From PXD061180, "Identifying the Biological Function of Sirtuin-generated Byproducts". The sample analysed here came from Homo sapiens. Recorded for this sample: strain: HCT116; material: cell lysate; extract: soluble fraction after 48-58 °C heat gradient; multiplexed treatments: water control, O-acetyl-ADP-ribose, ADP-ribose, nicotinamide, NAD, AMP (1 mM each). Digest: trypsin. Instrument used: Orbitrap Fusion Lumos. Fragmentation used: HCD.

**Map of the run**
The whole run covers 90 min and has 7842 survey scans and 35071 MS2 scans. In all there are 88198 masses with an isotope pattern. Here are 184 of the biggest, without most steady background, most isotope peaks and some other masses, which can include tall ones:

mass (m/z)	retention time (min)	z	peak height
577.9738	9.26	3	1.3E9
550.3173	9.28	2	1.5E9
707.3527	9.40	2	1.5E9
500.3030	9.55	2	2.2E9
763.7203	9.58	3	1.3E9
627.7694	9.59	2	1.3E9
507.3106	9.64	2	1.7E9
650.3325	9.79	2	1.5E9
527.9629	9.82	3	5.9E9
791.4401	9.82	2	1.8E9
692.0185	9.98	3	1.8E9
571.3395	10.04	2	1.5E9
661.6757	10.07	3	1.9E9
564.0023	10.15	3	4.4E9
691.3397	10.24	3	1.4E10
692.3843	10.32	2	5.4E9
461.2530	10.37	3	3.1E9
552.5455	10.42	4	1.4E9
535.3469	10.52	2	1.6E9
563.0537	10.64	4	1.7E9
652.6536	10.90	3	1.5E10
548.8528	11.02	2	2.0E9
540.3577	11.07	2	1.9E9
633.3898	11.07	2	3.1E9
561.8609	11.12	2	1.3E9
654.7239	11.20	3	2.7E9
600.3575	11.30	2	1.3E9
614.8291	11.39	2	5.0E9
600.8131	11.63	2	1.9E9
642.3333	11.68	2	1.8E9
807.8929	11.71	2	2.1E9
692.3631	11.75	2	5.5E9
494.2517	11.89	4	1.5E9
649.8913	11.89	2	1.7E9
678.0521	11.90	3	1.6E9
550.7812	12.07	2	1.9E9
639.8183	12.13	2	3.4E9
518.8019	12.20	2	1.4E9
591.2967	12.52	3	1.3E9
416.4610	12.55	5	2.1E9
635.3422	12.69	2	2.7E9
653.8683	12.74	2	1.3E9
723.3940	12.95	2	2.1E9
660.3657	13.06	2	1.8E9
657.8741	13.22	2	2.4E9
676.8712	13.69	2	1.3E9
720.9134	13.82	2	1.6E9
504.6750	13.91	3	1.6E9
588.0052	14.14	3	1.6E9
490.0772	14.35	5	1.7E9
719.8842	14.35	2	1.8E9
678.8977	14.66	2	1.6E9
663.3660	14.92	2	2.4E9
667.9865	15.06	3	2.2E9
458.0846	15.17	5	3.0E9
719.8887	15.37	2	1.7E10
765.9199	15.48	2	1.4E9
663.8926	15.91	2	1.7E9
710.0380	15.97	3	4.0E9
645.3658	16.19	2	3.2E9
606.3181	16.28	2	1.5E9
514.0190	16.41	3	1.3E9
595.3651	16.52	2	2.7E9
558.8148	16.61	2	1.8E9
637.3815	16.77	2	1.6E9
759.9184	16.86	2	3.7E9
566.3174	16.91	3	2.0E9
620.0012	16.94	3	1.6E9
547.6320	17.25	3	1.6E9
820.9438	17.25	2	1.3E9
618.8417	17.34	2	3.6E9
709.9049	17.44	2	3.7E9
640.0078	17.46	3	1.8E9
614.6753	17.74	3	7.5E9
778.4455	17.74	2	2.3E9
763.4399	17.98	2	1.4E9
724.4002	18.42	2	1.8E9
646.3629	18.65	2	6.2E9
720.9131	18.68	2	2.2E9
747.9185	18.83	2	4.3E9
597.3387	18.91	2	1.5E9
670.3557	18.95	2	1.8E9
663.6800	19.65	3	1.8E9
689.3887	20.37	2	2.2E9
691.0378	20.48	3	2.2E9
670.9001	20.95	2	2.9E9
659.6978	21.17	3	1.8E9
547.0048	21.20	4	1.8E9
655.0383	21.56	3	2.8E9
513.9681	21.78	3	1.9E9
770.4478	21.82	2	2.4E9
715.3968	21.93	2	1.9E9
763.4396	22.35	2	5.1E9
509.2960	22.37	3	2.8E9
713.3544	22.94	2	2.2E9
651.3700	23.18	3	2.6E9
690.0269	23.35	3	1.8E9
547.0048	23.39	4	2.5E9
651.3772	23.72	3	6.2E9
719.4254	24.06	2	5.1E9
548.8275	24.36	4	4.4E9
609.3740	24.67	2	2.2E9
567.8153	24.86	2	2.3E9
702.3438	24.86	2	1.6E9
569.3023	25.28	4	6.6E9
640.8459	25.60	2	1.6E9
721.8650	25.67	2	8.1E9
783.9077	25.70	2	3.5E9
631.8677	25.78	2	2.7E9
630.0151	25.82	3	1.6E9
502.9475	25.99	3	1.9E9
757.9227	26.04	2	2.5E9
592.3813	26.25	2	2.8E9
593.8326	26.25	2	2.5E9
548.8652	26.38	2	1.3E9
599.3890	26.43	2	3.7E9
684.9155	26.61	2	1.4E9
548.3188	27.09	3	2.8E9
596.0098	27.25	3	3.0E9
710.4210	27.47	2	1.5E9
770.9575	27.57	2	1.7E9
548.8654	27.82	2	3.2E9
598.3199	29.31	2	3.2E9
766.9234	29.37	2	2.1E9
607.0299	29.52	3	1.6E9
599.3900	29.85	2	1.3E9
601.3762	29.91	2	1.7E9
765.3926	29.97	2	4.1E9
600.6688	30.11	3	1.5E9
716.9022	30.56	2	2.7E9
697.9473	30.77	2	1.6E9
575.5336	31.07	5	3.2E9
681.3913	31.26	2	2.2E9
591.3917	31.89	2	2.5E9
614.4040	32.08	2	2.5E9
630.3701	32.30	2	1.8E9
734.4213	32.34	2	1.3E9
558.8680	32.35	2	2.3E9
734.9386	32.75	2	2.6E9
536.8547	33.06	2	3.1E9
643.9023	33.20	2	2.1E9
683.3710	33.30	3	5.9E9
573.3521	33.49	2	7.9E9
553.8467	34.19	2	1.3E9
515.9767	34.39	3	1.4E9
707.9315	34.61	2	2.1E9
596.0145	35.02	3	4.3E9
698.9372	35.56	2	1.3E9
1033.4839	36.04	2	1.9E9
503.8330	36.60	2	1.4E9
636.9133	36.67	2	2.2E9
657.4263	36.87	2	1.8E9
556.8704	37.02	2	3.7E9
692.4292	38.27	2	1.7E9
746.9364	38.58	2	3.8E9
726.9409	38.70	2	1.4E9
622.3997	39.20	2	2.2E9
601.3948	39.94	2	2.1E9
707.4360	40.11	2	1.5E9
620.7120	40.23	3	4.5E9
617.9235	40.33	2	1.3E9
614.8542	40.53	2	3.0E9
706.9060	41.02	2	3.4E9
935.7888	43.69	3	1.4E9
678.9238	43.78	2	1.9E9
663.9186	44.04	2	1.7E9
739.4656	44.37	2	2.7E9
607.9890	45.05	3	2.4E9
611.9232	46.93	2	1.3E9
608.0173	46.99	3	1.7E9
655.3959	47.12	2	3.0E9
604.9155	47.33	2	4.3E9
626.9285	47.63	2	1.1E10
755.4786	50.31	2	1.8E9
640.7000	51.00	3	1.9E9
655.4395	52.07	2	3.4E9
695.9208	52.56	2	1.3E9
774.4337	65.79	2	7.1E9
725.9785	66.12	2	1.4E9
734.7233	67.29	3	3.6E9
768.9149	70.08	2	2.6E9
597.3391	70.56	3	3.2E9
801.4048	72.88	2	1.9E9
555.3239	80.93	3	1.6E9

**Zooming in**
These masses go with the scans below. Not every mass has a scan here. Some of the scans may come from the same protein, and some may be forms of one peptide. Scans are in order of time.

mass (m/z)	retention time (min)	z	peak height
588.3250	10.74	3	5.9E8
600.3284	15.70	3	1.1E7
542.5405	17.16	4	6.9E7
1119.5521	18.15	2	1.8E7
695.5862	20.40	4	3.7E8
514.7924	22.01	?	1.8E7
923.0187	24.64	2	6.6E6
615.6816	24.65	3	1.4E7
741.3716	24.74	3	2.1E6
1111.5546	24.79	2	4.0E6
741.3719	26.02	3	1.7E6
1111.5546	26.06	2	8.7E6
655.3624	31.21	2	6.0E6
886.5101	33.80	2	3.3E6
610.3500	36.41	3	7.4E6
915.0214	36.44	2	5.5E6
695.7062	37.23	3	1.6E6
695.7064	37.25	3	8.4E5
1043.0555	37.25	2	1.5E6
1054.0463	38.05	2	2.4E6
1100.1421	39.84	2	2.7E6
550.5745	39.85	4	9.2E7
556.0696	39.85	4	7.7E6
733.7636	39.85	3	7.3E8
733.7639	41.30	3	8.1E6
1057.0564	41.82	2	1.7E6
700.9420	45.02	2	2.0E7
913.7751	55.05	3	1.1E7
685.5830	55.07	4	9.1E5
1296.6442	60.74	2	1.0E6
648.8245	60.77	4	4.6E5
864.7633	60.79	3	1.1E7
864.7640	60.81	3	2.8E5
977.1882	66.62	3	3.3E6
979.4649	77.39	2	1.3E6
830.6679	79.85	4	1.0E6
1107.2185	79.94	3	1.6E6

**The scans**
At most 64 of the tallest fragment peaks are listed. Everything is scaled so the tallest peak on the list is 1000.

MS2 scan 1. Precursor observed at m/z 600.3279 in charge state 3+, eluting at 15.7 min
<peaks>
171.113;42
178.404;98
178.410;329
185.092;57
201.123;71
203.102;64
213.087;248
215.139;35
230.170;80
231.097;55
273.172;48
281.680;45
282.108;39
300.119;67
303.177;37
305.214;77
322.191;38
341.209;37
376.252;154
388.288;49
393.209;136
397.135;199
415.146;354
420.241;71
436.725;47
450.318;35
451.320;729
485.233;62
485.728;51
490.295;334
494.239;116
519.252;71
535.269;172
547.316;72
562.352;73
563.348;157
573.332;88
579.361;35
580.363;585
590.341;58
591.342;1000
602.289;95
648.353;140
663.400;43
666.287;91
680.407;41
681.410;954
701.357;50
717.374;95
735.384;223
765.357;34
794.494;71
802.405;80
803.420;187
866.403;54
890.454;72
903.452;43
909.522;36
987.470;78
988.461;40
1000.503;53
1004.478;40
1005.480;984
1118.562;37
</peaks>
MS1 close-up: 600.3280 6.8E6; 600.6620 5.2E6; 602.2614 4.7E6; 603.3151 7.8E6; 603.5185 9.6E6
Peak annotations: {"185.09": "internal PD-CO", "203.10": "internal TE-CO", "213.09": "internal PD", "215.14": "internal IT", "231.10": "internal TE", "281.68": "y2-H2O++", "282.11": "internal PDS-H2O", "300.12": "internal PDS", "305.21": "intact tag", "341.21": "y3++", "376.25": "b1", "415.15": "internal PDSD", "451.32": "y1", "490.30": "b2", "562.35": "y2-H2O", "563.35": "a3", "573.33": "b3-H2O", "580.36": "y2", "591.34": "b3", "663.40": "y3-H2O", "681.41": "y3", "794.49": "y4", "803.42": "b5", "890.45": "b6", "909.52": "y5", "987.47": "b7-H2O", "988.46": "b7-NH3", "1005.48": "b7", "1118.56": "b8"}
Proposed peptides:
1. (tmtpro)-ANTPDSDITEK(tmtpro) [99%]
Source protein: SWI/SNF-related matrix-associated actin-dependent regulator of chromatin subfamily A containing DEAD/H box 1 (SMARCAD1, Q9H4L7)

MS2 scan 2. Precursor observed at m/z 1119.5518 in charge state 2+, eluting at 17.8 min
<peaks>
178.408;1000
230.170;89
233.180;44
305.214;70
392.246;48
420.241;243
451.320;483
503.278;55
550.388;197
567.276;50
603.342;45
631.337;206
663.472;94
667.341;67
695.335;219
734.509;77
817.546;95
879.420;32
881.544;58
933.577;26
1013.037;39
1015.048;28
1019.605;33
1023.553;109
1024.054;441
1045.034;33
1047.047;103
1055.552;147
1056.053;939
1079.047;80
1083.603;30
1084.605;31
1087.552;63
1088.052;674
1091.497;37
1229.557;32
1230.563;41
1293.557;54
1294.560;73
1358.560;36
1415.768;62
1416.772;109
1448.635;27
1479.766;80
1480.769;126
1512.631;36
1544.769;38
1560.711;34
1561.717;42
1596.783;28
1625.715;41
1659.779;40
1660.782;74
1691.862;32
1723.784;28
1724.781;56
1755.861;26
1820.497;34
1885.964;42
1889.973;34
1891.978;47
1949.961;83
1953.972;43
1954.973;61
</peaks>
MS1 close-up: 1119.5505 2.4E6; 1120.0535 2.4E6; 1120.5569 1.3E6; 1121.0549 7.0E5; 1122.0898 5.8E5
Peak annotations: {"305.21": "intact tag", "392.25": "a1", "420.24": "b1", "451.32": "y1", "550.39": "y2", "663.47": "y3", "734.51": "y4", "817.55": "y5-CH4SO", "881.54": "y5", "1019.61": "y7-CH4SO", "1083.60": "y7", "1084.61": "y7 isotope", "1087.55": "prec-CH4SO++", "1723.78": "b13-CH4SO", "1724.78": "b13-CH4SO isotope"}
Proposed peptides:
1. (tmtpro)-DMQPSM(diox)ESDM(ox)ALVK(tmtpro) [75%]
2. (tmtpro)-DM(diox)QPSMESDM(ox)ALVK(tmtpro) [15%]
The site of the modification is ambiguous.
Source protein: Microtubule-associated protein 4 (MAP4, P27816)

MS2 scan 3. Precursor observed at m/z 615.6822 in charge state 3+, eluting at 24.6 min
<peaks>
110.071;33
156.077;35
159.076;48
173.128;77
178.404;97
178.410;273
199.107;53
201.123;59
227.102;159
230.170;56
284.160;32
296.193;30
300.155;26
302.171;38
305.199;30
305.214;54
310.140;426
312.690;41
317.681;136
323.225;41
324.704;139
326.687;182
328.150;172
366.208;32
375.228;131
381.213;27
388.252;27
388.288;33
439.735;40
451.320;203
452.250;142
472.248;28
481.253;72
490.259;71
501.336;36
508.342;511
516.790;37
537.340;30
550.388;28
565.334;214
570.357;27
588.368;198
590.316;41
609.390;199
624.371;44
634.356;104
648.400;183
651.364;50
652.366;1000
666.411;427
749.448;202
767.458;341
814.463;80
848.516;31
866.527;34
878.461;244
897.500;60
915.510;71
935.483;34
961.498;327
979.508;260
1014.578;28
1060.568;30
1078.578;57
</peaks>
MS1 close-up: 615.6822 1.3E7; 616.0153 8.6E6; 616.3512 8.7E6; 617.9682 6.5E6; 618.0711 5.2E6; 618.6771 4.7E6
Peak annotations: {"159.08": "internal TG", "173.13": "internal IS-CO", "199.11": "internal PE-CO", "201.12": "internal IS", "227.10": "internal PE", "284.16": "internal TVT-H2O", "296.19": "y3-H2O++", "302.17": "internal TVT", "305.20": "y3++", "305.21": "intact tag", "310.14": "internal PET-H2O", "324.70": "y4-H2O++", "328.15": "internal PET", "375.23": "y5-H2O++", "451.32": "y1", "452.25": "b1", "501.34": "b2-CH4SO", "508.34": "y2", "537.34": "a2", "565.33": "b2", "588.37": "b3-CH4SO", "609.39": "y3", "624.37": "a3", "634.36": "b3-H2O", "648.40": "y4-H2O", "652.37": "b3", "666.41": "y4", "749.45": "y5-H2O", "767.46": "y5", "814.46": "b5-CH4SO", "848.52": "y6-H2O", "866.53": "y6", "878.46": "b5", "915.51": "b6-CH4SO", "961.50": "b6-H2O", "979.51": "b6", "1014.58": "b7-CH4SO", "1060.57": "b7-H2O", "1078.58": "b7"}
Proposed peptides:
1. (tmtpro)-M(ox)ISPETVTGTGK(tmtpro) [99%]
Source protein: Microtubule-associated protein 4 (MAP4, P27816)

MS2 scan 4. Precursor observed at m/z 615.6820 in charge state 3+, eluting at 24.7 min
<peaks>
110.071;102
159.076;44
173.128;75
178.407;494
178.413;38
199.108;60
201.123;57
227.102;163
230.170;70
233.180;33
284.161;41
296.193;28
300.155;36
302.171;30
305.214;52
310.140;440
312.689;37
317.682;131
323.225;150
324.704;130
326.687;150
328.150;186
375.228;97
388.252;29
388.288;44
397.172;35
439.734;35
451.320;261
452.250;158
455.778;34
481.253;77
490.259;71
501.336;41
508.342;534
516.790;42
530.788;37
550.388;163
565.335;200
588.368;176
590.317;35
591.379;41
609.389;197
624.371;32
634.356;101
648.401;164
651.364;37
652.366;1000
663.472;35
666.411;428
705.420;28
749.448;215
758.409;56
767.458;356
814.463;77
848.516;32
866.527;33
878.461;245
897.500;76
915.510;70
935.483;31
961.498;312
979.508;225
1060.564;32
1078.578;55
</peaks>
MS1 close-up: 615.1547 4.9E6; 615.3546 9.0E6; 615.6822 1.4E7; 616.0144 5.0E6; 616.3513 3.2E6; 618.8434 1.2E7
The same precursor as scan 3 and at about the same time. The peaks in common include that scan's b6, b7, y1, y2, y3, y4, y5 and y6.
Peak annotations: {"159.08": "internal TG", "173.13": "internal IS-CO", "199.11": "internal PE-CO", "201.12": "internal IS", "227.10": "internal PE", "284.16": "internal TVT-H2O", "296.19": "y3-H2O++", "302.17": "internal TVT", "305.21": "intact tag", "310.14": "internal PET-H2O", "324.70": "y4-H2O++", "328.15": "internal PET", "375.23": "y5-H2O++", "451.32": "y1", "452.25": "b1", "501.34": "b2-CH4SO", "508.34": "y2", "565.34": "b2", "588.37": "b3-CH4SO", "591.38": "y3-H2O", "609.39": "y3", "624.37": "a3", "634.36": "b3-H2O", "648.40": "y4-H2O", "652.37": "b3", "666.41": "y4", "749.45": "y5-H2O", "767.46": "y5", "814.46": "b5-CH4SO", "848.52": "y6-H2O", "866.53": "y6", "878.46": "b5", "915.51": "b6-CH4SO", "961.50": "b6-H2O", "979.51": "b6", "1060.56": "b7-H2O", "1078.58": "b7"}
Proposed peptides:
1. (tmtpro)-M(ox)ISPETVTGTGK(tmtpro) [99%]
Source protein: Microtubule-associated protein 4 (MAP4, P27816)

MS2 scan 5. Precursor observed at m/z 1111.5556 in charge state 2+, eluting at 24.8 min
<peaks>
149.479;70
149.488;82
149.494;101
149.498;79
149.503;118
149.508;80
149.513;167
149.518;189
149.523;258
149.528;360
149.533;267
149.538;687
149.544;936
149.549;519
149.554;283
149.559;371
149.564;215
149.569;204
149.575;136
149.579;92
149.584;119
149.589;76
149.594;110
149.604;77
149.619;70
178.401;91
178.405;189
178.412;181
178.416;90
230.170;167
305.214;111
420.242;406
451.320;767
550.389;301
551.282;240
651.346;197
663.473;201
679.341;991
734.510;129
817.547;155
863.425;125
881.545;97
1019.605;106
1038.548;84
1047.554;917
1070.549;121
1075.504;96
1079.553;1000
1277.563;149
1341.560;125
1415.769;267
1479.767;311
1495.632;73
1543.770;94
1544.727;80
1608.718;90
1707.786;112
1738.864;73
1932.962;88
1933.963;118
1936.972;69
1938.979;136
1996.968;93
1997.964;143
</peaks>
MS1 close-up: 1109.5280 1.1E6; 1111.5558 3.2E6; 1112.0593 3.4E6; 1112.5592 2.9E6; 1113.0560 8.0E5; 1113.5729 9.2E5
Peak annotations: {"305.21": "intact tag", "420.24": "b1", "451.32": "y1", "550.39": "y2", "551.28": "b2", "651.35": "a3", "663.47": "y3", "679.34": "b3", "734.51": "y4", "817.55": "y5-CH4SO", "863.43": "b5", "881.55": "y5", "1019.61": "y7-CH4SO", "1075.50": "b7-CH4SO", "1079.55": "prec-CH4SO++", "1277.56": "b9-CH4SO", "1341.56": "b9", "1479.77": "y11-CH4SO", "1495.63": "b11-CH4SO", "1543.77": "y11", "1608.72": "b12-CH4SO", "1707.79": "b13-CH4SO", "1738.86": "y13-CH4SO"}
Proposed peptides:
1. (tmtpro)-DMQPSM(ox)ESDM(ox)ALVK(tmtpro) [99%]
Source protein: Microtubule-associated protein 4 (MAP4, P27816)

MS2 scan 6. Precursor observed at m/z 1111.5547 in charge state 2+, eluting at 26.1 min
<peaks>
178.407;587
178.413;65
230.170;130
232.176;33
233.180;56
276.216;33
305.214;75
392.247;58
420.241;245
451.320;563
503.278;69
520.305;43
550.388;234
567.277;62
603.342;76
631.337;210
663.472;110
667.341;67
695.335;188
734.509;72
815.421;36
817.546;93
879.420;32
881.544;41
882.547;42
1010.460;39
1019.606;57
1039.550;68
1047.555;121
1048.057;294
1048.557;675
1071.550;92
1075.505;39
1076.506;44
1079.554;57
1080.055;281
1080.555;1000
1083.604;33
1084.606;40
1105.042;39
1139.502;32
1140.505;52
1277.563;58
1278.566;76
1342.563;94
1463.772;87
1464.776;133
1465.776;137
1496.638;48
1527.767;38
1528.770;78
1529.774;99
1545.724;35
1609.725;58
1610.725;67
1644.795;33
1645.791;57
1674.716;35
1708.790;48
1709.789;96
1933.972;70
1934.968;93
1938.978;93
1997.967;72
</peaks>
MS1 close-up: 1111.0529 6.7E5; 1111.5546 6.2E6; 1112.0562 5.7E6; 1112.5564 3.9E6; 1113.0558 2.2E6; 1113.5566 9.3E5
The same precursor as scan 5. A modification may sit on another residue here, which would move the fragments between the two sites. Recurring here: scan 5's b1, y1, y2, y3, y4 and y5.
Peak annotations: {"305.21": "intact tag", "392.25": "a1", "420.24": "b1", "451.32": "y1", "503.28": "b2-CH4SO", "550.39": "y2", "567.28": "b2", "631.34": "b3-CH4SO", "663.47": "y3", "667.34": "a3", "695.34": "b3", "734.51": "y4", "815.42": "b5-CH4SO", "817.55": "y5-CH4SO", "879.42": "b5", "881.54": "y5", "882.55": "y5 isotope", "1010.46": "b6", "1019.61": "y7-CH4SO", "1075.51": "b7-CH4SO", "1076.51": "b7-CH4SO isotope", "1079.55": "prec-CH4SO++", "1083.60": "y7", "1084.61": "y7 isotope", "1139.50": "b7", "1277.56": "b9-CH4SO", "1278.57": "b9-CH4SO isotope", "1463.77": "y11-CH4SO", "1464.78": "y11-CH4SO isotope", "1465.78": "y11-CH4SO 2nd isotope", "1527.77": "y11"}
Proposed peptides:
1. (tmtpro)-DM(ox)QPSMESDM(ox)ALVK(tmtpro) [99%]
Source protein: Microtubule-associated protein 4 (MAP4, P27816)

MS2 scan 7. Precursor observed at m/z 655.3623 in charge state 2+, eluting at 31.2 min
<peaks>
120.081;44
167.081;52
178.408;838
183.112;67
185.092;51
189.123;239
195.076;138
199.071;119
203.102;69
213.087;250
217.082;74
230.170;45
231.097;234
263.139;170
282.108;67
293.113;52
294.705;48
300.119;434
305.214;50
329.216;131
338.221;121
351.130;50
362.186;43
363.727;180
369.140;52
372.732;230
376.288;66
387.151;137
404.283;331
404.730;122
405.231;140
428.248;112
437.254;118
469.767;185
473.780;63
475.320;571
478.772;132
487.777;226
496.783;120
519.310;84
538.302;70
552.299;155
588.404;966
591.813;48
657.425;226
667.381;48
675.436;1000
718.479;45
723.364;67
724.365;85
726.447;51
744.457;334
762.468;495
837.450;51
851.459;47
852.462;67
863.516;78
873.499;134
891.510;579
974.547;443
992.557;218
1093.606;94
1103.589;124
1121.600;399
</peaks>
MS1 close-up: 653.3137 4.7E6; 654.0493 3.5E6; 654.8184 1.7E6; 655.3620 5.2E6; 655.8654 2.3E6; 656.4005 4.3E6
Peak annotations: {"189.12": "y2", "199.07": "internal SE-H2O", "203.10": "internal ET-CO", "213.09": "internal ET-H2O", "217.08": "internal SE", "231.10": "internal ET", "305.21": "intact tag", "376.29": "a1", "404.28": "b1", "475.32": "b2", "588.40": "b3", "657.43": "b4-H2O", "675.44": "b4", "744.46": "b5-H2O", "762.47": "b5", "863.52": "a6", "873.50": "b6-H2O", "891.51": "b6", "974.55": "b7-H2O", "992.56": "b7", "1093.61": "a8", "1103.59": "b8-H2O", "1121.60": "b8"}
Proposed peptides:
1. (tmtpro)-VALSSETEVA [99%]
Source protein: Microtubule-associated protein 4 (MAP4, P27816)

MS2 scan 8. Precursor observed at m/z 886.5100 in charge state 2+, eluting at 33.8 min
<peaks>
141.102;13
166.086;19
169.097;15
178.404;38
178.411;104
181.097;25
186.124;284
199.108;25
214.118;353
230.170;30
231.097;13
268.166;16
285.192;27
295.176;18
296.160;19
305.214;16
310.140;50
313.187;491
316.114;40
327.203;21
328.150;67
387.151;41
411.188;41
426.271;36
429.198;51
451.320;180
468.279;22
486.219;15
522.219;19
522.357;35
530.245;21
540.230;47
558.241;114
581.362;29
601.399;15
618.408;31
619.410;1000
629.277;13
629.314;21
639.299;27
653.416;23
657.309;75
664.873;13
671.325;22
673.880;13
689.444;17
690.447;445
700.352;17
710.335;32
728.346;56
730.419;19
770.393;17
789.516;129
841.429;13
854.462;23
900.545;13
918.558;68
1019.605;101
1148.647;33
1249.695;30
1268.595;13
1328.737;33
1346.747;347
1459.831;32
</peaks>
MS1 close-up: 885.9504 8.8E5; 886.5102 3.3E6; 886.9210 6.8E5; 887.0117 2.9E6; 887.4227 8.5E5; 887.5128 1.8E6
Peak annotations: {"141.10": "internal AP-CO", "169.10": "internal AP", "181.10": "internal PT-H2O", "186.12": "a2", "199.11": "internal PT", "214.12": "b2", "231.10": "internal TE", "268.17": "internal VAP", "285.19": "a3", "295.18": "b3-H2O", "296.16": "b3-NH3", "305.21": "intact tag", "310.14": "internal PTE-H2O", "313.19": "b3", "328.15": "internal PTE", "426.27": "b4", "429.20": "internal PTET", "451.32": "y1", "522.36": "y2", "558.24": "internal PTETE", "601.40": "y3-H2O", "619.41": "y3", "657.31": "internal PTETEV", "664.87": "y10-H2O++", "673.88": "y10++", "690.45": "y4", "730.42": "y11++", "789.52": "y5", "854.46": "b8", "900.55": "y6-H2O", "918.56": "y6", "1019.61": "y7", "1148.65": "y8", "1249.70": "y9", "1328.74": "y10-H2O", "1346.75": "y10", "1459.83": "y11"}
Proposed peptides:
1. NVVLPTETEVAPAK(tmtpro) [99%]
Source protein: Microtubule-associated protein 4 (MAP4, P27816)

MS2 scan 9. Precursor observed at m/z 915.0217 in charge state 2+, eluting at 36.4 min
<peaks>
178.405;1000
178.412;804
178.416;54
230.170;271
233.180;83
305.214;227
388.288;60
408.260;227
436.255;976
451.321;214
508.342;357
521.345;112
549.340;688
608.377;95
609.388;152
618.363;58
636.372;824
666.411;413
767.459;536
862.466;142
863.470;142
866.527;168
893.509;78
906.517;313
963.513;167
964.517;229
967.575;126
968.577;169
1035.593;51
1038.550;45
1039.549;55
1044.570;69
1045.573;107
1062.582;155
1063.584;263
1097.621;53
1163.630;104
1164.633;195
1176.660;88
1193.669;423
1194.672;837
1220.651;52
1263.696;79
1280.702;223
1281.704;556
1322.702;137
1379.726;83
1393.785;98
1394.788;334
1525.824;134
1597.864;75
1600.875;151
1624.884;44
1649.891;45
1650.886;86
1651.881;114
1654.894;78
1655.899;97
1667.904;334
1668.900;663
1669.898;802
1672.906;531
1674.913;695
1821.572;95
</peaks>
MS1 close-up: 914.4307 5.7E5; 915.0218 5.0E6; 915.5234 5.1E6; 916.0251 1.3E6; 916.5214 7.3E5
Against scan 4, the neutral mass is about 16.00 Da lighter. The peaks in common include scan 4's y1, y2, y3, y4, y5 and y6. Moved by the same mass: scan 4's b1 to 436.26, b2 to 549.34, b3 to 636.37, b5 to 862.47, b6 to 963.51.
Peak annotations: {"305.21": "intact tag", "408.26": "a1", "436.26": "b1", "451.32": "y1", "508.34": "y2", "521.35": "a2", "549.34": "b2", "608.38": "a3", "609.39": "y3", "618.36": "b3-H2O", "636.37": "b3", "666.41": "y4", "767.46": "y5", "862.47": "b5", "863.47": "b5 isotope", "866.53": "y6", "963.51": "b6", "967.58": "y7", "1044.57": "b7-H2O", "1062.58": "b7", "1163.63": "b8", "1193.67": "y9", "1220.65": "b9", "1280.70": "y10", "1393.79": "y11"}
Proposed peptides:
1. (tmtpro)-MISPETVTGTGK(tmtpro) [99%]
Source protein: Microtubule-associated protein 4 (MAP4, P27816)

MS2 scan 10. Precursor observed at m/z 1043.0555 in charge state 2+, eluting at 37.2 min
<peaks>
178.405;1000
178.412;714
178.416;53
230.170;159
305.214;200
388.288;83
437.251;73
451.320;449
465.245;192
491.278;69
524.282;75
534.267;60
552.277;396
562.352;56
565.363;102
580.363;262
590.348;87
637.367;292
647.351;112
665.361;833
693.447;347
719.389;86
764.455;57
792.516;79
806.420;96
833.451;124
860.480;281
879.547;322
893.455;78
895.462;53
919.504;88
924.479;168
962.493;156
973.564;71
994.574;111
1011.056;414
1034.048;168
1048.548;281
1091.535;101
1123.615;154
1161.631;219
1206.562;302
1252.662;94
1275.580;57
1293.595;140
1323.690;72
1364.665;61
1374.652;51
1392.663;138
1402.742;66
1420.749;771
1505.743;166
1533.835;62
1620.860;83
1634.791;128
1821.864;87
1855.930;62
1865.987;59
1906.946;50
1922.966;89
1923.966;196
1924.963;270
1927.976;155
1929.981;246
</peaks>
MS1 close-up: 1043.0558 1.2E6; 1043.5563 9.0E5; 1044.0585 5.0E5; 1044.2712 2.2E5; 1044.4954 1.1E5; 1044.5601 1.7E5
Peak annotations: {"305.21": "intact tag", "437.25": "a1", "451.32": "y1", "465.25": "b1", "524.28": "a2", "534.27": "b2-H2O", "552.28": "b2", "562.35": "y2-H2O", "580.36": "y2", "637.37": "a3", "647.35": "b3-H2O", "665.36": "b3", "693.45": "y3", "792.52": "y4", "833.45": "b5", "879.55": "y5", "962.49": "b6", "994.57": "y6", "1034.05": "prec-H2O++", "1091.54": "b7", "1123.62": "y7", "1206.56": "b8", "1252.66": "y8", "1275.58": "b9-H2O", "1293.60": "b9", "1323.69": "y9", "1364.67": "a10", "1374.65": "b10-H2O", "1392.66": "b10", "1402.74": "y10-H2O", "1420.75": "y10", "1505.74": "b11", "1533.84": "y11", "1620.86": "y12", "1634.79": "b12"}
Proposed peptides:
1. (tmtpro)-C(cam)SLPAEEDSVLEK(tmtpro) [99%]
Source protein: Microtubule-associated protein 4 (MAP4, P27816)

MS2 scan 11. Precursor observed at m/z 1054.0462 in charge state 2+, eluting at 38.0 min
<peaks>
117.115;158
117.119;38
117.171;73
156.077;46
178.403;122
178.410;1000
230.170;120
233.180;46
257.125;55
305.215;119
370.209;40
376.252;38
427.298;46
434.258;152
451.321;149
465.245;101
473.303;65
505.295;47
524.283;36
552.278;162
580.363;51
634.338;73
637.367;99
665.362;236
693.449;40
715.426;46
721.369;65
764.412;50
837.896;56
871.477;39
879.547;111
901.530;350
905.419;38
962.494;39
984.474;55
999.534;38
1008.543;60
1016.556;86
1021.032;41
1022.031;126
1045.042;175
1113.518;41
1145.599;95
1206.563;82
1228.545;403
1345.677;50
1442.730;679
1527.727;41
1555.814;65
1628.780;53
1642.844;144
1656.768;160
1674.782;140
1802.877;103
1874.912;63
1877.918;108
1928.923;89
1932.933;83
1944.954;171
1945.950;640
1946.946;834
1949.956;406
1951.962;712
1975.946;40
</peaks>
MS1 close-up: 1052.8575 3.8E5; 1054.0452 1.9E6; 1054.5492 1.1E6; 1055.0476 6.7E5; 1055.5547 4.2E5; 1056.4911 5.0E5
Against scan 10, this peptide measures about 21.98 Da heavier. The peaks in common include scan 10's b1, b2, b3, b6, y1, y2, y3 and y5. Shifted by that mass: scan 10's b8 to 1228.55, b11 to 1527.73, b12 to 1656.77, y6 to 1016.56, y7 to 1145.60.
Peak annotations: {"305.22": "intact tag", "451.32": "y1", "465.25": "b1", "524.28": "a2", "552.28": "b2", "580.36": "y2", "637.37": "a3", "665.36": "b3", "693.45": "y3", "879.55": "y5", "962.49": "b6", "999.53": "y6-NH3", "1016.56": "y6", "1045.04": "prec-H2O++", "1145.60": "y7", "1228.55": "b8", "1345.68": "y9", "1442.73": "y10", "1527.73": "b11", "1555.81": "y11", "1628.78": "a12", "1642.84": "y12", "1656.77": "b12"}
Proposed peptides:
1. (tmtpro)-C(cam)SLPAEEDSVLEK(tmtpro) with a sodium ion in place of a proton (+21.982 Da) (unlocalised) [90%]
Source protein: Microtubule-associated protein 4 (MAP4, P27816)

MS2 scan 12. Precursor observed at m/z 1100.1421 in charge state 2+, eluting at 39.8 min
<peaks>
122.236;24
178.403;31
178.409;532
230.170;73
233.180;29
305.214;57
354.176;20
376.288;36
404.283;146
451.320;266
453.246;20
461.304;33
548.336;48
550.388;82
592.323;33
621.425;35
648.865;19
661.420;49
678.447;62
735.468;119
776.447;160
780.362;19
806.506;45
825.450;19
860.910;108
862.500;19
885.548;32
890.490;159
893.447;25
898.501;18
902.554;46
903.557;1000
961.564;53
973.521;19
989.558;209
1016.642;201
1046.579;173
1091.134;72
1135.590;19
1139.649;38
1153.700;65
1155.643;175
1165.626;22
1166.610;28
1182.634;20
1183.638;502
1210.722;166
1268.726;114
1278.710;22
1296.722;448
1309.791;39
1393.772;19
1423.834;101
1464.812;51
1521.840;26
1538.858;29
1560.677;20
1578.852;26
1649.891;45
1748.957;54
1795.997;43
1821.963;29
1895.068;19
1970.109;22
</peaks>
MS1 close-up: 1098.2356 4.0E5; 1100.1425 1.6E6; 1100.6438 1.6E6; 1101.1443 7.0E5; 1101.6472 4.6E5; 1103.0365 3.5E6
Peak annotations: {"305.21": "intact tag", "354.18": "internal PAGGA", "376.29": "a1", "404.28": "b1", "451.32": "y1", "453.25": "internal PAGGAV", "461.30": "b2", "548.34": "b3", "550.39": "y2", "592.32": "b9++", "621.43": "y3", "648.87": "b10++", "661.42": "b4", "678.45": "y4", "735.47": "y5", "776.45": "b5", "806.51": "y6", "825.45": "b15++", "862.50": "a6", "890.49": "b6", "898.50": "y16++", "903.56": "y7", "961.56": "a7", "989.56": "b7", "1016.64": "y8", "1046.58": "b8", "1091.13": "prec-H2O++", "1153.70": "y9", "1155.64": "a9", "1165.63": "b9-H2O", "1166.61": "b9-NH3", "1183.64": "b9", "1210.72": "y10", "1268.73": "a10", "1278.71": "b10-H2O", "1296.72": "b10", "1309.79": "y11", "1393.77": "b11", "1423.83": "y12", "1464.81": "b12", "1521.84": "b13", "1538.86": "y13", "1578.85": "b14", "1649.89": "b15", "1748.96": "b16", "1796.00": "y16"}
Proposed peptides:
1. (tmtpro)-VGSLDNVGHLPAGGAVK(tmtpro) [99%]
Source protein: Microtubule-associated protein 4 (MAP4, P27816)

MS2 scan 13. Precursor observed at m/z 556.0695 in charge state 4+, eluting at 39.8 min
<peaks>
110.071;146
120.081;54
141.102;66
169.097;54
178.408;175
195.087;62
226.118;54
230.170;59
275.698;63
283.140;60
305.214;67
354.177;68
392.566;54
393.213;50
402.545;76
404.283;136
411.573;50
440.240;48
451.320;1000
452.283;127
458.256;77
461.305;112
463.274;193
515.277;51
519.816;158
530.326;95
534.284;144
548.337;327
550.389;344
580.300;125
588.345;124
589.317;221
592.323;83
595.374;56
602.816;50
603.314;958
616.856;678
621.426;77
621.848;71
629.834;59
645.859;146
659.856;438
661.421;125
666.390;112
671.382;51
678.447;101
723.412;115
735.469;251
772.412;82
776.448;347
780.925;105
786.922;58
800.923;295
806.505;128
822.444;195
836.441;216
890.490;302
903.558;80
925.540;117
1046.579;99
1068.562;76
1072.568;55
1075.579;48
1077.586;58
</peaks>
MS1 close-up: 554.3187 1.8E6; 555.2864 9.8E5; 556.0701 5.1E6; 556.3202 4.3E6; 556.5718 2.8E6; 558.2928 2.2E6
Peak annotations: -
Proposed peptides: unknown

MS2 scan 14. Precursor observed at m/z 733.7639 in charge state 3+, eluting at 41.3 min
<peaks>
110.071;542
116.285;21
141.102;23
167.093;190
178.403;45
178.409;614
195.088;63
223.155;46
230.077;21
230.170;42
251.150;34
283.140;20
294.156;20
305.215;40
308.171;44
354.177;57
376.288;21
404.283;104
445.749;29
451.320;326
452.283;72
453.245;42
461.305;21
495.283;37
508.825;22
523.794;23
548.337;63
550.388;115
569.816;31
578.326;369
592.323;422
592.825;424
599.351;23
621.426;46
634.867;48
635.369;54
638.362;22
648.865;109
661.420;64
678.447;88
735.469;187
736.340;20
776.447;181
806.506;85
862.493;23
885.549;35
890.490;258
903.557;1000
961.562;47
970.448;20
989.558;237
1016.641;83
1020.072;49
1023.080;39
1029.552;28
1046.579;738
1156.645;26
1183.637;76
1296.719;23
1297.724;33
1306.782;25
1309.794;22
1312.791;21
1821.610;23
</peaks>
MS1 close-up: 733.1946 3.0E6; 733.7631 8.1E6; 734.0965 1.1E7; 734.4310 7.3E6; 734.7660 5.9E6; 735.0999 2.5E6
Same neutral mass as scan 12, at another charge, but 2 min later. Recurring here: that scan's y2, y3, y4, y5, y6, y7, y8 and y11.
Peak annotations: {"110.07": "Imm-H", "167.09": "internal GH-CO", "195.09": "internal GH", "223.16": "internal HL-CO", "230.08": "internal DN", "251.15": "internal HL", "283.14": "internal PAGG", "294.16": "internal VGH", "305.22": "intact tag", "308.17": "internal GHL", "354.18": "internal PAGGA", "376.29": "a1", "404.28": "b1", "451.32": "y1", "452.28": "y7++", "453.25": "internal PAGGAV", "461.31": "b2", "508.83": "y8++", "548.34": "b3", "550.39": "y2", "592.32": "b9++", "592.83": "b9++ isotope", "621.43": "y3", "648.87": "b10++", "661.42": "b4", "678.45": "y4", "735.47": "y5", "776.45": "b5", "806.51": "y6", "862.49": "a6", "890.49": "b6", "903.56": "y7", "961.56": "a7", "989.56": "b7", "1016.64": "y8", "1029.55": "b8-NH3", "1046.58": "b8", "1183.64": "b9", "1296.72": "b10", "1297.72": "b10 isotope", "1309.79": "y11"}
Proposed peptides:
1. (tmtpro)-VGSLDNVGHLPAGGAVK(tmtpro) [99%]
Source protein: Microtubule-associated protein 4 (MAP4, P27816)

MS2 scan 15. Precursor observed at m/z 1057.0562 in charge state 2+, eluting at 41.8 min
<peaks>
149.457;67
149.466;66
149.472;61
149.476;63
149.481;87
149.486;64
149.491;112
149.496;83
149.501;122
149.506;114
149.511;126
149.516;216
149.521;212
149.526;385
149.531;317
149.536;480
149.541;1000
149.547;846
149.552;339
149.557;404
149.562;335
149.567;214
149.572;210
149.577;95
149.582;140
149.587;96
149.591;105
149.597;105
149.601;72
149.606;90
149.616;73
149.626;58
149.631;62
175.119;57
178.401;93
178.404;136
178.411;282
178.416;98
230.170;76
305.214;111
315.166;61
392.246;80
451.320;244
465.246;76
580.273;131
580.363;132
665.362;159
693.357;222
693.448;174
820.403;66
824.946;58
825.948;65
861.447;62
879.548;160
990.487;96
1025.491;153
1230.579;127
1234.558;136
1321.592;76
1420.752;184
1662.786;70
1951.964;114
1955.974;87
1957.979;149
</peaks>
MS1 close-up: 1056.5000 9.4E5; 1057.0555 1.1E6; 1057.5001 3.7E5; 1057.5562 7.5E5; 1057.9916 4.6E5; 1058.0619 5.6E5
Compared with scan 10, this peptide measures about 28.00 Da heavier. Shared peaks include scan 10's b1, y1, y2, y3, y5 and y10. Shifted by that mass: scan 10's b2 to 580.27, b3 to 693.36, b5 to 861.45, b6 to 990.49, b8 to 1234.56.
Peak annotations: {"305.21": "intact tag", "451.32": "y1", "465.25": "b1", "580.27": "b2", "580.36": "y2", "665.36": "a3", "693.36": "b3", "693.45": "y3", "861.45": "b5", "879.55": "y5", "990.49": "b6", "1234.56": "b8", "1321.59": "b9", "1420.75": "y10", "1662.79": "b12"}
Proposed peptides:
1. (tmtpro)-C(cam)S(fo)LPAEEDSVLEK(tmtpro) [90%]
Source protein: Microtubule-associated protein 4 (MAP4, P27816)

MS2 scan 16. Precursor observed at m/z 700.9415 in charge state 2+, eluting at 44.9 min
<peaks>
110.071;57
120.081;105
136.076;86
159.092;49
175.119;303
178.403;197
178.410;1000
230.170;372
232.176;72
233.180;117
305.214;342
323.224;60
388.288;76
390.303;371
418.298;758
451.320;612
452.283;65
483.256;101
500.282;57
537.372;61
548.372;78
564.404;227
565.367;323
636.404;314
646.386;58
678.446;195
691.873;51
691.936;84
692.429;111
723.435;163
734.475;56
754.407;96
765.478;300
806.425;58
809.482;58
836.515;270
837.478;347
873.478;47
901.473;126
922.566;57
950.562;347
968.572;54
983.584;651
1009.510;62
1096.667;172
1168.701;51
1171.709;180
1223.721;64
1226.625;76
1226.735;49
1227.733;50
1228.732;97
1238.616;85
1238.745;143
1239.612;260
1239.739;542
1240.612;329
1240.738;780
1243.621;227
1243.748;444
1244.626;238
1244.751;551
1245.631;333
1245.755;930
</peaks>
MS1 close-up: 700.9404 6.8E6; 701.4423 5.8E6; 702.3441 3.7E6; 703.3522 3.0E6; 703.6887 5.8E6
Peak annotations: {"120.08": "Imm-F", "305.21": "intact tag", "390.30": "a1", "418.30": "b1", "451.32": "y1", "537.37": "a2", "564.40": "y2", "565.37": "b2", "636.40": "b3", "678.45": "y3", "691.94": "prec-H2O++", "692.43": "prec-NH3++", "723.44": "b4", "765.48": "y4", "809.48": "a5", "836.52": "y5", "837.48": "b5", "922.57": "a6", "950.56": "b6", "983.58": "y6"}
Proposed peptides:
1. (tmtpro)-IFASNLK(tmtpro) [99%]
Source protein: Bystin (BYSL, Q13895)

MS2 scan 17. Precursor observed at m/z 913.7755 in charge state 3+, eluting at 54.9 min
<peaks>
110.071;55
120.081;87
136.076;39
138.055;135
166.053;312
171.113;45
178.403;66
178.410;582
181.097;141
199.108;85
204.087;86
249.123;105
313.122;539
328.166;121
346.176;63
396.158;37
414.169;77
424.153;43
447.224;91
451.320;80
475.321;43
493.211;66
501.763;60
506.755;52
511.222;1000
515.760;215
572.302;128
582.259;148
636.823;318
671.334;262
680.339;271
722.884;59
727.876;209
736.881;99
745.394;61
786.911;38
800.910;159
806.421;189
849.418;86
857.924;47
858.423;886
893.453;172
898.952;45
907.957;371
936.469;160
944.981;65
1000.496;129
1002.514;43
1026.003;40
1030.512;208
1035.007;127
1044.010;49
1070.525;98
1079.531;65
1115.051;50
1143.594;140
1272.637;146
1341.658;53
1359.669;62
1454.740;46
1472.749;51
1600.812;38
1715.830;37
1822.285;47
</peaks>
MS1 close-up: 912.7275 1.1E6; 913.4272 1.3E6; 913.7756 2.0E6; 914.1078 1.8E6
Peak annotations: {"110.07": "Imm-H", "120.08": "Imm-F", "166.05": "y1", "171.11": "internal PT-CO", "181.10": "internal PT-H2O", "199.11": "internal PT", "249.12": "y2-CH4SO", "313.12": "y2", "328.17": "internal PTF-H2O", "346.18": "internal PTF", "396.16": "y3-H2O", "414.17": "y3", "447.22": "y4-CH4SO", "475.32": "b2", "493.21": "y4-H2O", "506.76": "b7-H2O++", "511.22": "y4", "515.76": "b7++", "572.30": "b8++", "582.26": "y5", "636.82": "b9++", "671.33": "b10-H2O++", "680.34": "b10++", "727.88": "b11-H2O++", "736.88": "b11++", "800.91": "b12++", "806.42": "b5", "849.42": "b13-H2O++", "858.42": "b13++", "893.45": "b6", "898.95": "b14-H2O++", "907.96": "b14++", "936.47": "b15++", "1000.50": "b16++", "1002.51": "a7", "1030.51": "b7", "1035.01": "b17-H2O++", "1044.01": "b17++", "1070.53": "b18-H2O++", "1079.53": "b18++", "1115.05": "b19++", "1143.59": "b8", "1272.64": "b9", "1341.66": "b10-H2O", "1359.67": "b10", "1454.74": "b11-H2O", "1472.75": "b11", "1600.81": "b12", "1715.83": "b13"}
Proposed peptides:
1. (tmtpro)-GISEDSHLESLQDVGQSAAPTFM(ox) [99%]
Source protein: Microtubule-associated protein 4 (MAP4, P27816)

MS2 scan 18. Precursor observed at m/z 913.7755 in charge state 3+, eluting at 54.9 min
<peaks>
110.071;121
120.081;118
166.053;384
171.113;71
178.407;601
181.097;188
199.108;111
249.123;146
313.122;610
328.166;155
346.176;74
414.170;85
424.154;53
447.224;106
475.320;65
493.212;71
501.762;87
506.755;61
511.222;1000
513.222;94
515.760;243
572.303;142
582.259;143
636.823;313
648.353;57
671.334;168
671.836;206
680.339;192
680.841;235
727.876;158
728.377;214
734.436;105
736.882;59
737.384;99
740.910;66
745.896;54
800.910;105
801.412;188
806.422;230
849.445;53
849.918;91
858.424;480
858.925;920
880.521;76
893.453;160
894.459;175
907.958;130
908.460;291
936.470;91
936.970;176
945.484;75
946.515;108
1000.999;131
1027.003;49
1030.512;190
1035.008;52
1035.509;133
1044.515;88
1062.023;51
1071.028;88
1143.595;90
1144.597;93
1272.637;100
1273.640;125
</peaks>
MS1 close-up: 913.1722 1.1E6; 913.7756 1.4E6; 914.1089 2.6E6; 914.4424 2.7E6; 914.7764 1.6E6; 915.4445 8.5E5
Same precursor as scan 17 and at about the same time. Recurring here: scan 17's b13++, b14++, b15++, y1, y2, y3, y4 and y5.
Peak annotations: {"110.07": "Imm-H", "120.08": "Imm-F", "166.05": "y1", "171.11": "internal PT-CO", "181.10": "internal PT-H2O", "199.11": "internal PT", "249.12": "y2-CH4SO", "313.12": "y2", "328.17": "internal PTF-H2O", "346.18": "internal PTF", "414.17": "y3", "447.22": "y4-CH4SO", "475.32": "b2", "493.21": "y4-H2O", "506.76": "b7-H2O++", "511.22": "y4", "515.76": "b7++", "572.30": "b8++", "582.26": "y5", "636.82": "b9++", "671.33": "b10-H2O++", "671.84": "b10-H2O++ isotope", "680.34": "b10++", "680.84": "b10++ isotope", "727.88": "b11-H2O++", "728.38": "b11-H2O++ isotope", "736.88": "b11++", "737.38": "b11++ isotope", "800.91": "b12++", "801.41": "b12++ isotope", "806.42": "b5", "849.92": "b13-NH3++", "858.42": "b13++", "858.93": "b13++ isotope", "893.45": "b6", "894.46": "b6 isotope", "907.96": "b14++", "936.47": "b15++", "936.97": "b15++ isotope", "1030.51": "b7", "1035.01": "b17-H2O++", "1035.51": "b17-NH3++", "1071.03": "b18-NH3++", "1143.60": "b8", "1144.60": "b8 isotope", "1272.64": "b9", "1273.64": "b9 isotope"}
Proposed peptides:
1. (tmtpro)-GISEDSHLESLQDVGQSAAPTFM(ox) [99%]
Source protein: Microtubule-associated protein 4 (MAP4, P27816)

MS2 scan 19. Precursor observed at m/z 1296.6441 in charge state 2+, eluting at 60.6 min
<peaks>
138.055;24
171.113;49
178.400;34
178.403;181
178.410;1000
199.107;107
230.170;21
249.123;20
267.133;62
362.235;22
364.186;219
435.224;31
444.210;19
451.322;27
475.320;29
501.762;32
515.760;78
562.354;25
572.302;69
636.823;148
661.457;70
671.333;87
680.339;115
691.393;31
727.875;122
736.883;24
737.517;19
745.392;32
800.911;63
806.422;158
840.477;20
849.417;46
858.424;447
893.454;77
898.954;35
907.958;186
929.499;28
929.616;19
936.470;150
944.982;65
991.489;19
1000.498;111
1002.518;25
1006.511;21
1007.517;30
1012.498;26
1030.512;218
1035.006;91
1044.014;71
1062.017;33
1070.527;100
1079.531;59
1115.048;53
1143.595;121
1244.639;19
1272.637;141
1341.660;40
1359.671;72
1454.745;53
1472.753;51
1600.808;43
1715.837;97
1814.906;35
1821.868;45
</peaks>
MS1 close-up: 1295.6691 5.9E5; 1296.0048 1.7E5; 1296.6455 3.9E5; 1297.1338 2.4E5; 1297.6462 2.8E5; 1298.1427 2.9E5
Compared with scan 17, the neutral mass is about 147.03 Da lighter. Shared peaks include scan 17's b13, b13++, b14++, b15++, b16++, b17++, b18++ and b19++. Moved by the same mass: that scan's y3 to 267.13 (y2 here), y4 to 364.19 (y3 here), y5 to 435.22 (y4 here).
Peak annotations: {"171.11": "internal PT-CO", "199.11": "internal PT", "249.12": "y2-H2O", "267.13": "y2", "362.24": "b1", "364.19": "y3", "435.22": "y4", "444.21": "internal SLQD", "475.32": "b2", "562.35": "b3", "691.39": "b4", "727.88": "b11-H2O++", "736.88": "b11++", "800.91": "b12++", "806.42": "b5", "849.42": "b13-H2O++", "858.42": "b13++", "893.45": "b6", "898.95": "b14-H2O++", "907.96": "b14++", "936.47": "b15++", "991.49": "b16-H2O++", "1000.50": "b16++", "1002.52": "a7", "1012.50": "b7-H2O", "1030.51": "b7", "1035.01": "b17-H2O++", "1044.01": "b17++", "1070.53": "b18-H2O++", "1079.53": "b18++", "1115.05": "b19++", "1143.60": "b8", "1244.64": "a9", "1272.64": "b9", "1341.66": "b10-H2O", "1359.67": "b10", "1454.75": "b11-H2O", "1472.75": "b11", "1600.81": "b12", "1715.84": "b13", "1814.91": "b14"}
Proposed peptides:
1. (tmtpro)-GISEDSHLESLQDVGQSAAPTF [99%]
Source protein: Microtubule-associated protein 4 (MAP4, P27816)

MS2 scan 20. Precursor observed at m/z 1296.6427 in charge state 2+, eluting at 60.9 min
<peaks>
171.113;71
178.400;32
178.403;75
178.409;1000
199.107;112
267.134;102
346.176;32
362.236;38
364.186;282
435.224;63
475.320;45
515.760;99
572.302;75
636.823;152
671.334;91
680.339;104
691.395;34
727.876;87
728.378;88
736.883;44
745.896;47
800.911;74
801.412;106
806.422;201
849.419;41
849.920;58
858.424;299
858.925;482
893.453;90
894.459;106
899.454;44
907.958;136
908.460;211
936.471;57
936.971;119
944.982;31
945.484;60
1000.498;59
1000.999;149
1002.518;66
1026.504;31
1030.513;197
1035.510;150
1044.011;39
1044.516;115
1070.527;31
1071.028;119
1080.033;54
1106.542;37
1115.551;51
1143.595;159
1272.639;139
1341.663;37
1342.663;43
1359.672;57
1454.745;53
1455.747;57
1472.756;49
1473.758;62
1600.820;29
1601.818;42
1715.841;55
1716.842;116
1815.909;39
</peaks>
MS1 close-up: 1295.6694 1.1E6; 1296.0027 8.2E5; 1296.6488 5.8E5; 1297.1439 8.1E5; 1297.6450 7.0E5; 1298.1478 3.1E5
The same precursor as scan 19 and at about the same time. Shared peaks include that scan's b13++, b14++, b15++, b16++, b17++, y2, y3 and y4.
Peak annotations: {"171.11": "internal PT-CO", "199.11": "internal PT", "267.13": "y2", "346.18": "y3-H2O", "362.24": "b1", "364.19": "y3", "435.22": "y4", "475.32": "b2", "691.40": "b4", "727.88": "b11-H2O++", "728.38": "b11-H2O++ isotope", "736.88": "b11++", "800.91": "b12++", "801.41": "b12++ isotope", "806.42": "b5", "849.42": "b13-H2O++", "849.92": "b13-H2O++ isotope", "858.42": "b13++", "858.93": "b13++ isotope", "893.45": "b6", "907.96": "b14++", "908.46": "b14++ isotope", "936.47": "b15++", "936.97": "b15++ isotope", "1000.50": "b16++", "1002.52": "a7", "1030.51": "b7", "1035.51": "b17-NH3++", "1044.01": "b17++", "1070.53": "b18-H2O++", "1071.03": "b18-NH3++", "1106.54": "b19-NH3++", "1143.60": "b8", "1272.64": "b9", "1341.66": "b10-H2O", "1342.66": "b10-H2O isotope", "1359.67": "b10", "1454.75": "b11-H2O", "1455.75": "b11-H2O isotope", "1472.76": "b11", "1473.76": "b11 isotope", "1600.82": "b12", "1601.82": "b12 isotope", "1715.84": "b13"}
Proposed peptides:
1. (tmtpro)-GISEDSHLESLQDVGQSAAPTF [99%]
Source protein: Microtubule-associated protein 4 (MAP4, P27816)

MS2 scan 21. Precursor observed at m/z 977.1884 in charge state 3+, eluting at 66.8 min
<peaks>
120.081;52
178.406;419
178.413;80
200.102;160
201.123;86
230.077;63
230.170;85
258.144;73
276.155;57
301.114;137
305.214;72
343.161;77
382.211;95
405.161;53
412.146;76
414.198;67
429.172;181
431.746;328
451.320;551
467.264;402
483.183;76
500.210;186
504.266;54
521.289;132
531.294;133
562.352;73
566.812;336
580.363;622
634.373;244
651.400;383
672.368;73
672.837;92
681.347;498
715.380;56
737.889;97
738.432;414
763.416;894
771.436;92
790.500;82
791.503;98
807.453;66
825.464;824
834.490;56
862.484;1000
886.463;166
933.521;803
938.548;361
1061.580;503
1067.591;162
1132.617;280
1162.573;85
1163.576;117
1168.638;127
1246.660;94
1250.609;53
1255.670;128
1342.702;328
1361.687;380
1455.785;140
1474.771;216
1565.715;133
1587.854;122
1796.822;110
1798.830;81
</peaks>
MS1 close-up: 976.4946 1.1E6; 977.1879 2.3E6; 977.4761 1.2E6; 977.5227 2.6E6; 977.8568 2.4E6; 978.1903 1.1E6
Peak annotations: {"200.10": "internal AQ", "201.12": "internal IS", "230.08": "internal ND", "301.11": "internal AND", "305.21": "intact tag", "343.16": "internal NDI", "405.16": "internal SSTE", "414.20": "internal ANDI", "429.17": "internal QAND", "451.32": "y1", "521.29": "b2", "562.35": "y2-H2O", "580.36": "y2", "634.37": "b3", "651.40": "y3", "738.43": "y4", "763.42": "b4", "807.45": "y5-H2O", "825.46": "y5", "834.49": "a5", "862.48": "b5", "933.52": "b6", "938.55": "y6", "1061.58": "b7", "1067.59": "y7", "1132.62": "b8", "1168.64": "y8", "1246.66": "b9", "1255.67": "y9", "1342.70": "y10", "1361.69": "b10", "1455.79": "y11", "1474.77": "b11", "1587.85": "b12"}
Proposed peptides:
1. (tmtpro)-SEIEVAQANDIISSTEISSAEK(tmtpro) [99%]
Source protein: Microtubule-associated protein 4 (MAP4, P27816)

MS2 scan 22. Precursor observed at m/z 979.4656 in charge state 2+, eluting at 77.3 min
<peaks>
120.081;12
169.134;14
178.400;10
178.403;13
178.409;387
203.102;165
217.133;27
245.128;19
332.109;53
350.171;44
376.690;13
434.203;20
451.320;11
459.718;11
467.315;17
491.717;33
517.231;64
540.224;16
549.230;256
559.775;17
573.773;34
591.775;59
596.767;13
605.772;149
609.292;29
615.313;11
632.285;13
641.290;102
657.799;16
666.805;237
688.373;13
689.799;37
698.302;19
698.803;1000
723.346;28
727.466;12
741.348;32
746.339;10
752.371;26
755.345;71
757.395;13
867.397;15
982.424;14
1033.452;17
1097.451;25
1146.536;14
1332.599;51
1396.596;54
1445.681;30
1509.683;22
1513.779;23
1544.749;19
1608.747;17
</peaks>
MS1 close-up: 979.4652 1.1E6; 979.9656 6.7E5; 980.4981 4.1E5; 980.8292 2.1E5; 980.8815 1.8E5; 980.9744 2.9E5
Peak annotations: {"120.08": "Imm-F", "203.10": "y2", "217.13": "internal FP-CO", "245.13": "internal FP", "350.17": "y3", "596.77": "b7-H2O++", "605.77": "b7++", "615.31": "b2", "632.29": "b8-H2O++", "641.29": "b8++", "688.37": "b3-CH4SO", "689.80": "b9-H2O++", "698.80": "b9++", "746.34": "b10-H2O++", "752.37": "b3", "755.35": "b10++", "867.40": "b4", "982.42": "b5", "1033.45": "b6-CH4SO", "1097.45": "b6", "1146.54": "b7-CH4SO", "1332.60": "b9-CH4SO", "1396.60": "b9", "1445.68": "b10-CH4SO", "1509.68": "b10", "1544.75": "b11-CH4SO", "1608.75": "b11"}
Proposed peptides:
1. (tmtpro)-M(ox)YHDDDLADLVFPS [99%]
Source protein: Microtubule-associated protein 4 (MAP4, P27816)

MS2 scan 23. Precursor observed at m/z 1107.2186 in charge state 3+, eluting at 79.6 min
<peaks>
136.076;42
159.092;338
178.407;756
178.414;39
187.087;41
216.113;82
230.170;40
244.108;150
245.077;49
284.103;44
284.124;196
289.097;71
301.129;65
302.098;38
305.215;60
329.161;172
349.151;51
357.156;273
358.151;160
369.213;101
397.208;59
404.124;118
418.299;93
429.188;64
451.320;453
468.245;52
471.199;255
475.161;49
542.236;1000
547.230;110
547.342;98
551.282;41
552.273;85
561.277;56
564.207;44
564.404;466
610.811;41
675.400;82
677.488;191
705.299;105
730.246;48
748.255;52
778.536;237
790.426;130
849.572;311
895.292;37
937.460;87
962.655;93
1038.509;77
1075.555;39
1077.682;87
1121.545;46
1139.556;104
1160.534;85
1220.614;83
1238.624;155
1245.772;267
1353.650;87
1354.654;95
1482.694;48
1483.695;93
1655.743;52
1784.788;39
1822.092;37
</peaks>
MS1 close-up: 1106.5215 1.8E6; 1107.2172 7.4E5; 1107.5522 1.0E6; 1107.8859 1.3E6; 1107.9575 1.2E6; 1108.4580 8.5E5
Peak annotations: {"284.12": "internal PAD", "302.10": "internal DEG", "305.22": "intact tag", "397.21": "internal PADI", "418.30": "b1", "451.32": "y1", "468.25": "internal PADIA", "547.34": "b2", "564.40": "y2", "675.40": "b3", "677.49": "y3", "778.54": "y4", "790.43": "b4", "849.57": "y5", "937.46": "b5", "962.66": "y6", "1038.51": "b6", "1075.56": "b7-CH4SO", "1077.68": "y7", "1121.55": "b7-H2O", "1139.56": "b7", "1220.61": "b8-H2O", "1238.62": "b8", "1245.77": "y9", "1353.65": "b9", "1354.65": "b9 isotope", "1482.69": "b10"}
Proposed peptides:
1. (tmtpro)-LEQDM(ox)TTVDEGDEGSM(ox)PADIATLLK(tmtpro) [99%]
Source protein: SWI/SNF-related matrix-associated actin-dependent regulator of chromatin subfamily A containing DEAD/H box 1 (SMARCAD1, Q9H4L7)

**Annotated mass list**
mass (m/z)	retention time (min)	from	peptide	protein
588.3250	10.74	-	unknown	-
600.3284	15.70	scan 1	(tmtpro)-ANTPDSDITEK(tmtpro)	SMARCAD1
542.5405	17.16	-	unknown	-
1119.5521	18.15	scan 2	(tmtpro)-DMQPSM(diox)ESDM(ox)ALVK(tmtpro) (site uncertain)	MAP4
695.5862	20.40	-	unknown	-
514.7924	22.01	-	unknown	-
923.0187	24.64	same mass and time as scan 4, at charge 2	(tmtpro)-M(ox)ISPETVTGTGK(tmtpro)	MAP4
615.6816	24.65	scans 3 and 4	(tmtpro)-M(ox)ISPETVTGTGK(tmtpro)	MAP4
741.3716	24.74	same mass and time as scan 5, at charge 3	(tmtpro)-DMQPSM(ox)ESDM(ox)ALVK(tmtpro)	MAP4
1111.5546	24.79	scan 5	(tmtpro)-DMQPSM(ox)ESDM(ox)ALVK(tmtpro)	MAP4
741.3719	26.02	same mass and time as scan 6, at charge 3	(tmtpro)-DM(ox)QPSMESDM(ox)ALVK(tmtpro)	MAP4
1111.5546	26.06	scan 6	(tmtpro)-DM(ox)QPSMESDM(ox)ALVK(tmtpro)	MAP4
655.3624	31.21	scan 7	(tmtpro)-VALSSETEVA	MAP4
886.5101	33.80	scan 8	NVVLPTETEVAPAK(tmtpro)	MAP4
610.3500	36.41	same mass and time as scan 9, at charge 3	(tmtpro)-MISPETVTGTGK(tmtpro)	MAP4
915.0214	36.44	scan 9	(tmtpro)-MISPETVTGTGK(tmtpro)	MAP4
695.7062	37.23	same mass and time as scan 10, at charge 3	(tmtpro)-C(cam)SLPAEEDSVLEK(tmtpro)	MAP4
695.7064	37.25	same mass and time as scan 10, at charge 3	(tmtpro)-C(cam)SLPAEEDSVLEK(tmtpro)	MAP4
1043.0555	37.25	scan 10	(tmtpro)-C(cam)SLPAEEDSVLEK(tmtpro)	MAP4
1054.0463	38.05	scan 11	(tmtpro)-C(cam)SLPAEEDSVLEK(tmtpro), carrying a sodium ion in place of a proton (+21.982 Da) at an undetermined site	MAP4
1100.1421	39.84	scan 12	(tmtpro)-VGSLDNVGHLPAGGAVK(tmtpro)	MAP4
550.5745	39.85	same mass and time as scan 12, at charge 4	(tmtpro)-VGSLDNVGHLPAGGAVK(tmtpro)	MAP4
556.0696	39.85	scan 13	unknown	-
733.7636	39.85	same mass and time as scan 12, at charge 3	(tmtpro)-VGSLDNVGHLPAGGAVK(tmtpro)	MAP4
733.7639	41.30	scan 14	(tmtpro)-VGSLDNVGHLPAGGAVK(tmtpro)	MAP4
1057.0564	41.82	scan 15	(tmtpro)-C(cam)S(fo)LPAEEDSVLEK(tmtpro)	MAP4
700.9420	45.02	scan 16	(tmtpro)-IFASNLK(tmtpro)	BYSL
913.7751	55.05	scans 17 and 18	(tmtpro)-GISEDSHLESLQDVGQSAAPTFM(ox)	MAP4
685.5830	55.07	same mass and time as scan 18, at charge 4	(tmtpro)-GISEDSHLESLQDVGQSAAPTFM(ox)	MAP4
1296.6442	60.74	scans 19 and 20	(tmtpro)-GISEDSHLESLQDVGQSAAPTF	MAP4
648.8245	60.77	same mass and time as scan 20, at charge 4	(tmtpro)-GISEDSHLESLQDVGQSAAPTF	MAP4
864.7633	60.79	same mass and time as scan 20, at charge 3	(tmtpro)-GISEDSHLESLQDVGQSAAPTF	MAP4
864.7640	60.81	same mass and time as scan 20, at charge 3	(tmtpro)-GISEDSHLESLQDVGQSAAPTF	MAP4
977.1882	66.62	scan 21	(tmtpro)-SEIEVAQANDIISSTEISSAEK(tmtpro)	MAP4
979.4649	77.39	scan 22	(tmtpro)-M(ox)YHDDDLADLVFPS	MAP4
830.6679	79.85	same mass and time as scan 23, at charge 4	(tmtpro)-LEQDM(ox)TTVDEGDEGSM(ox)PADIATLLK(tmtpro)	SMARCAD1
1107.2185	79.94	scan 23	(tmtpro)-LEQDM(ox)TTVDEGDEGSM(ox)PADIATLLK(tmtpro)	SMARCAD1

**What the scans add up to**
- Scans 1 and 23: 2 peptides of SWI/SNF-related matrix-associated actin-dependent regulator of chromatin subfamily A containing DEAD/H box 1 (SMARCAD1, Q9H4L7). These scans cover residues 52-62 and 997-1021 of its 1026 residues.
- Scans 2, 3, 4, 5, 6, 7, 8, 9, 10, 11, 12, 14, 15, 17, 18, 19, 20, 21 and 22: 10 peptides of Microtubule-associated protein 4 (MAP4, P27816). These scans cover residues 143-156, 291-304, 333-346, 414-445, 600-633, 635-647 and 1071-1087 of its 1152 residues.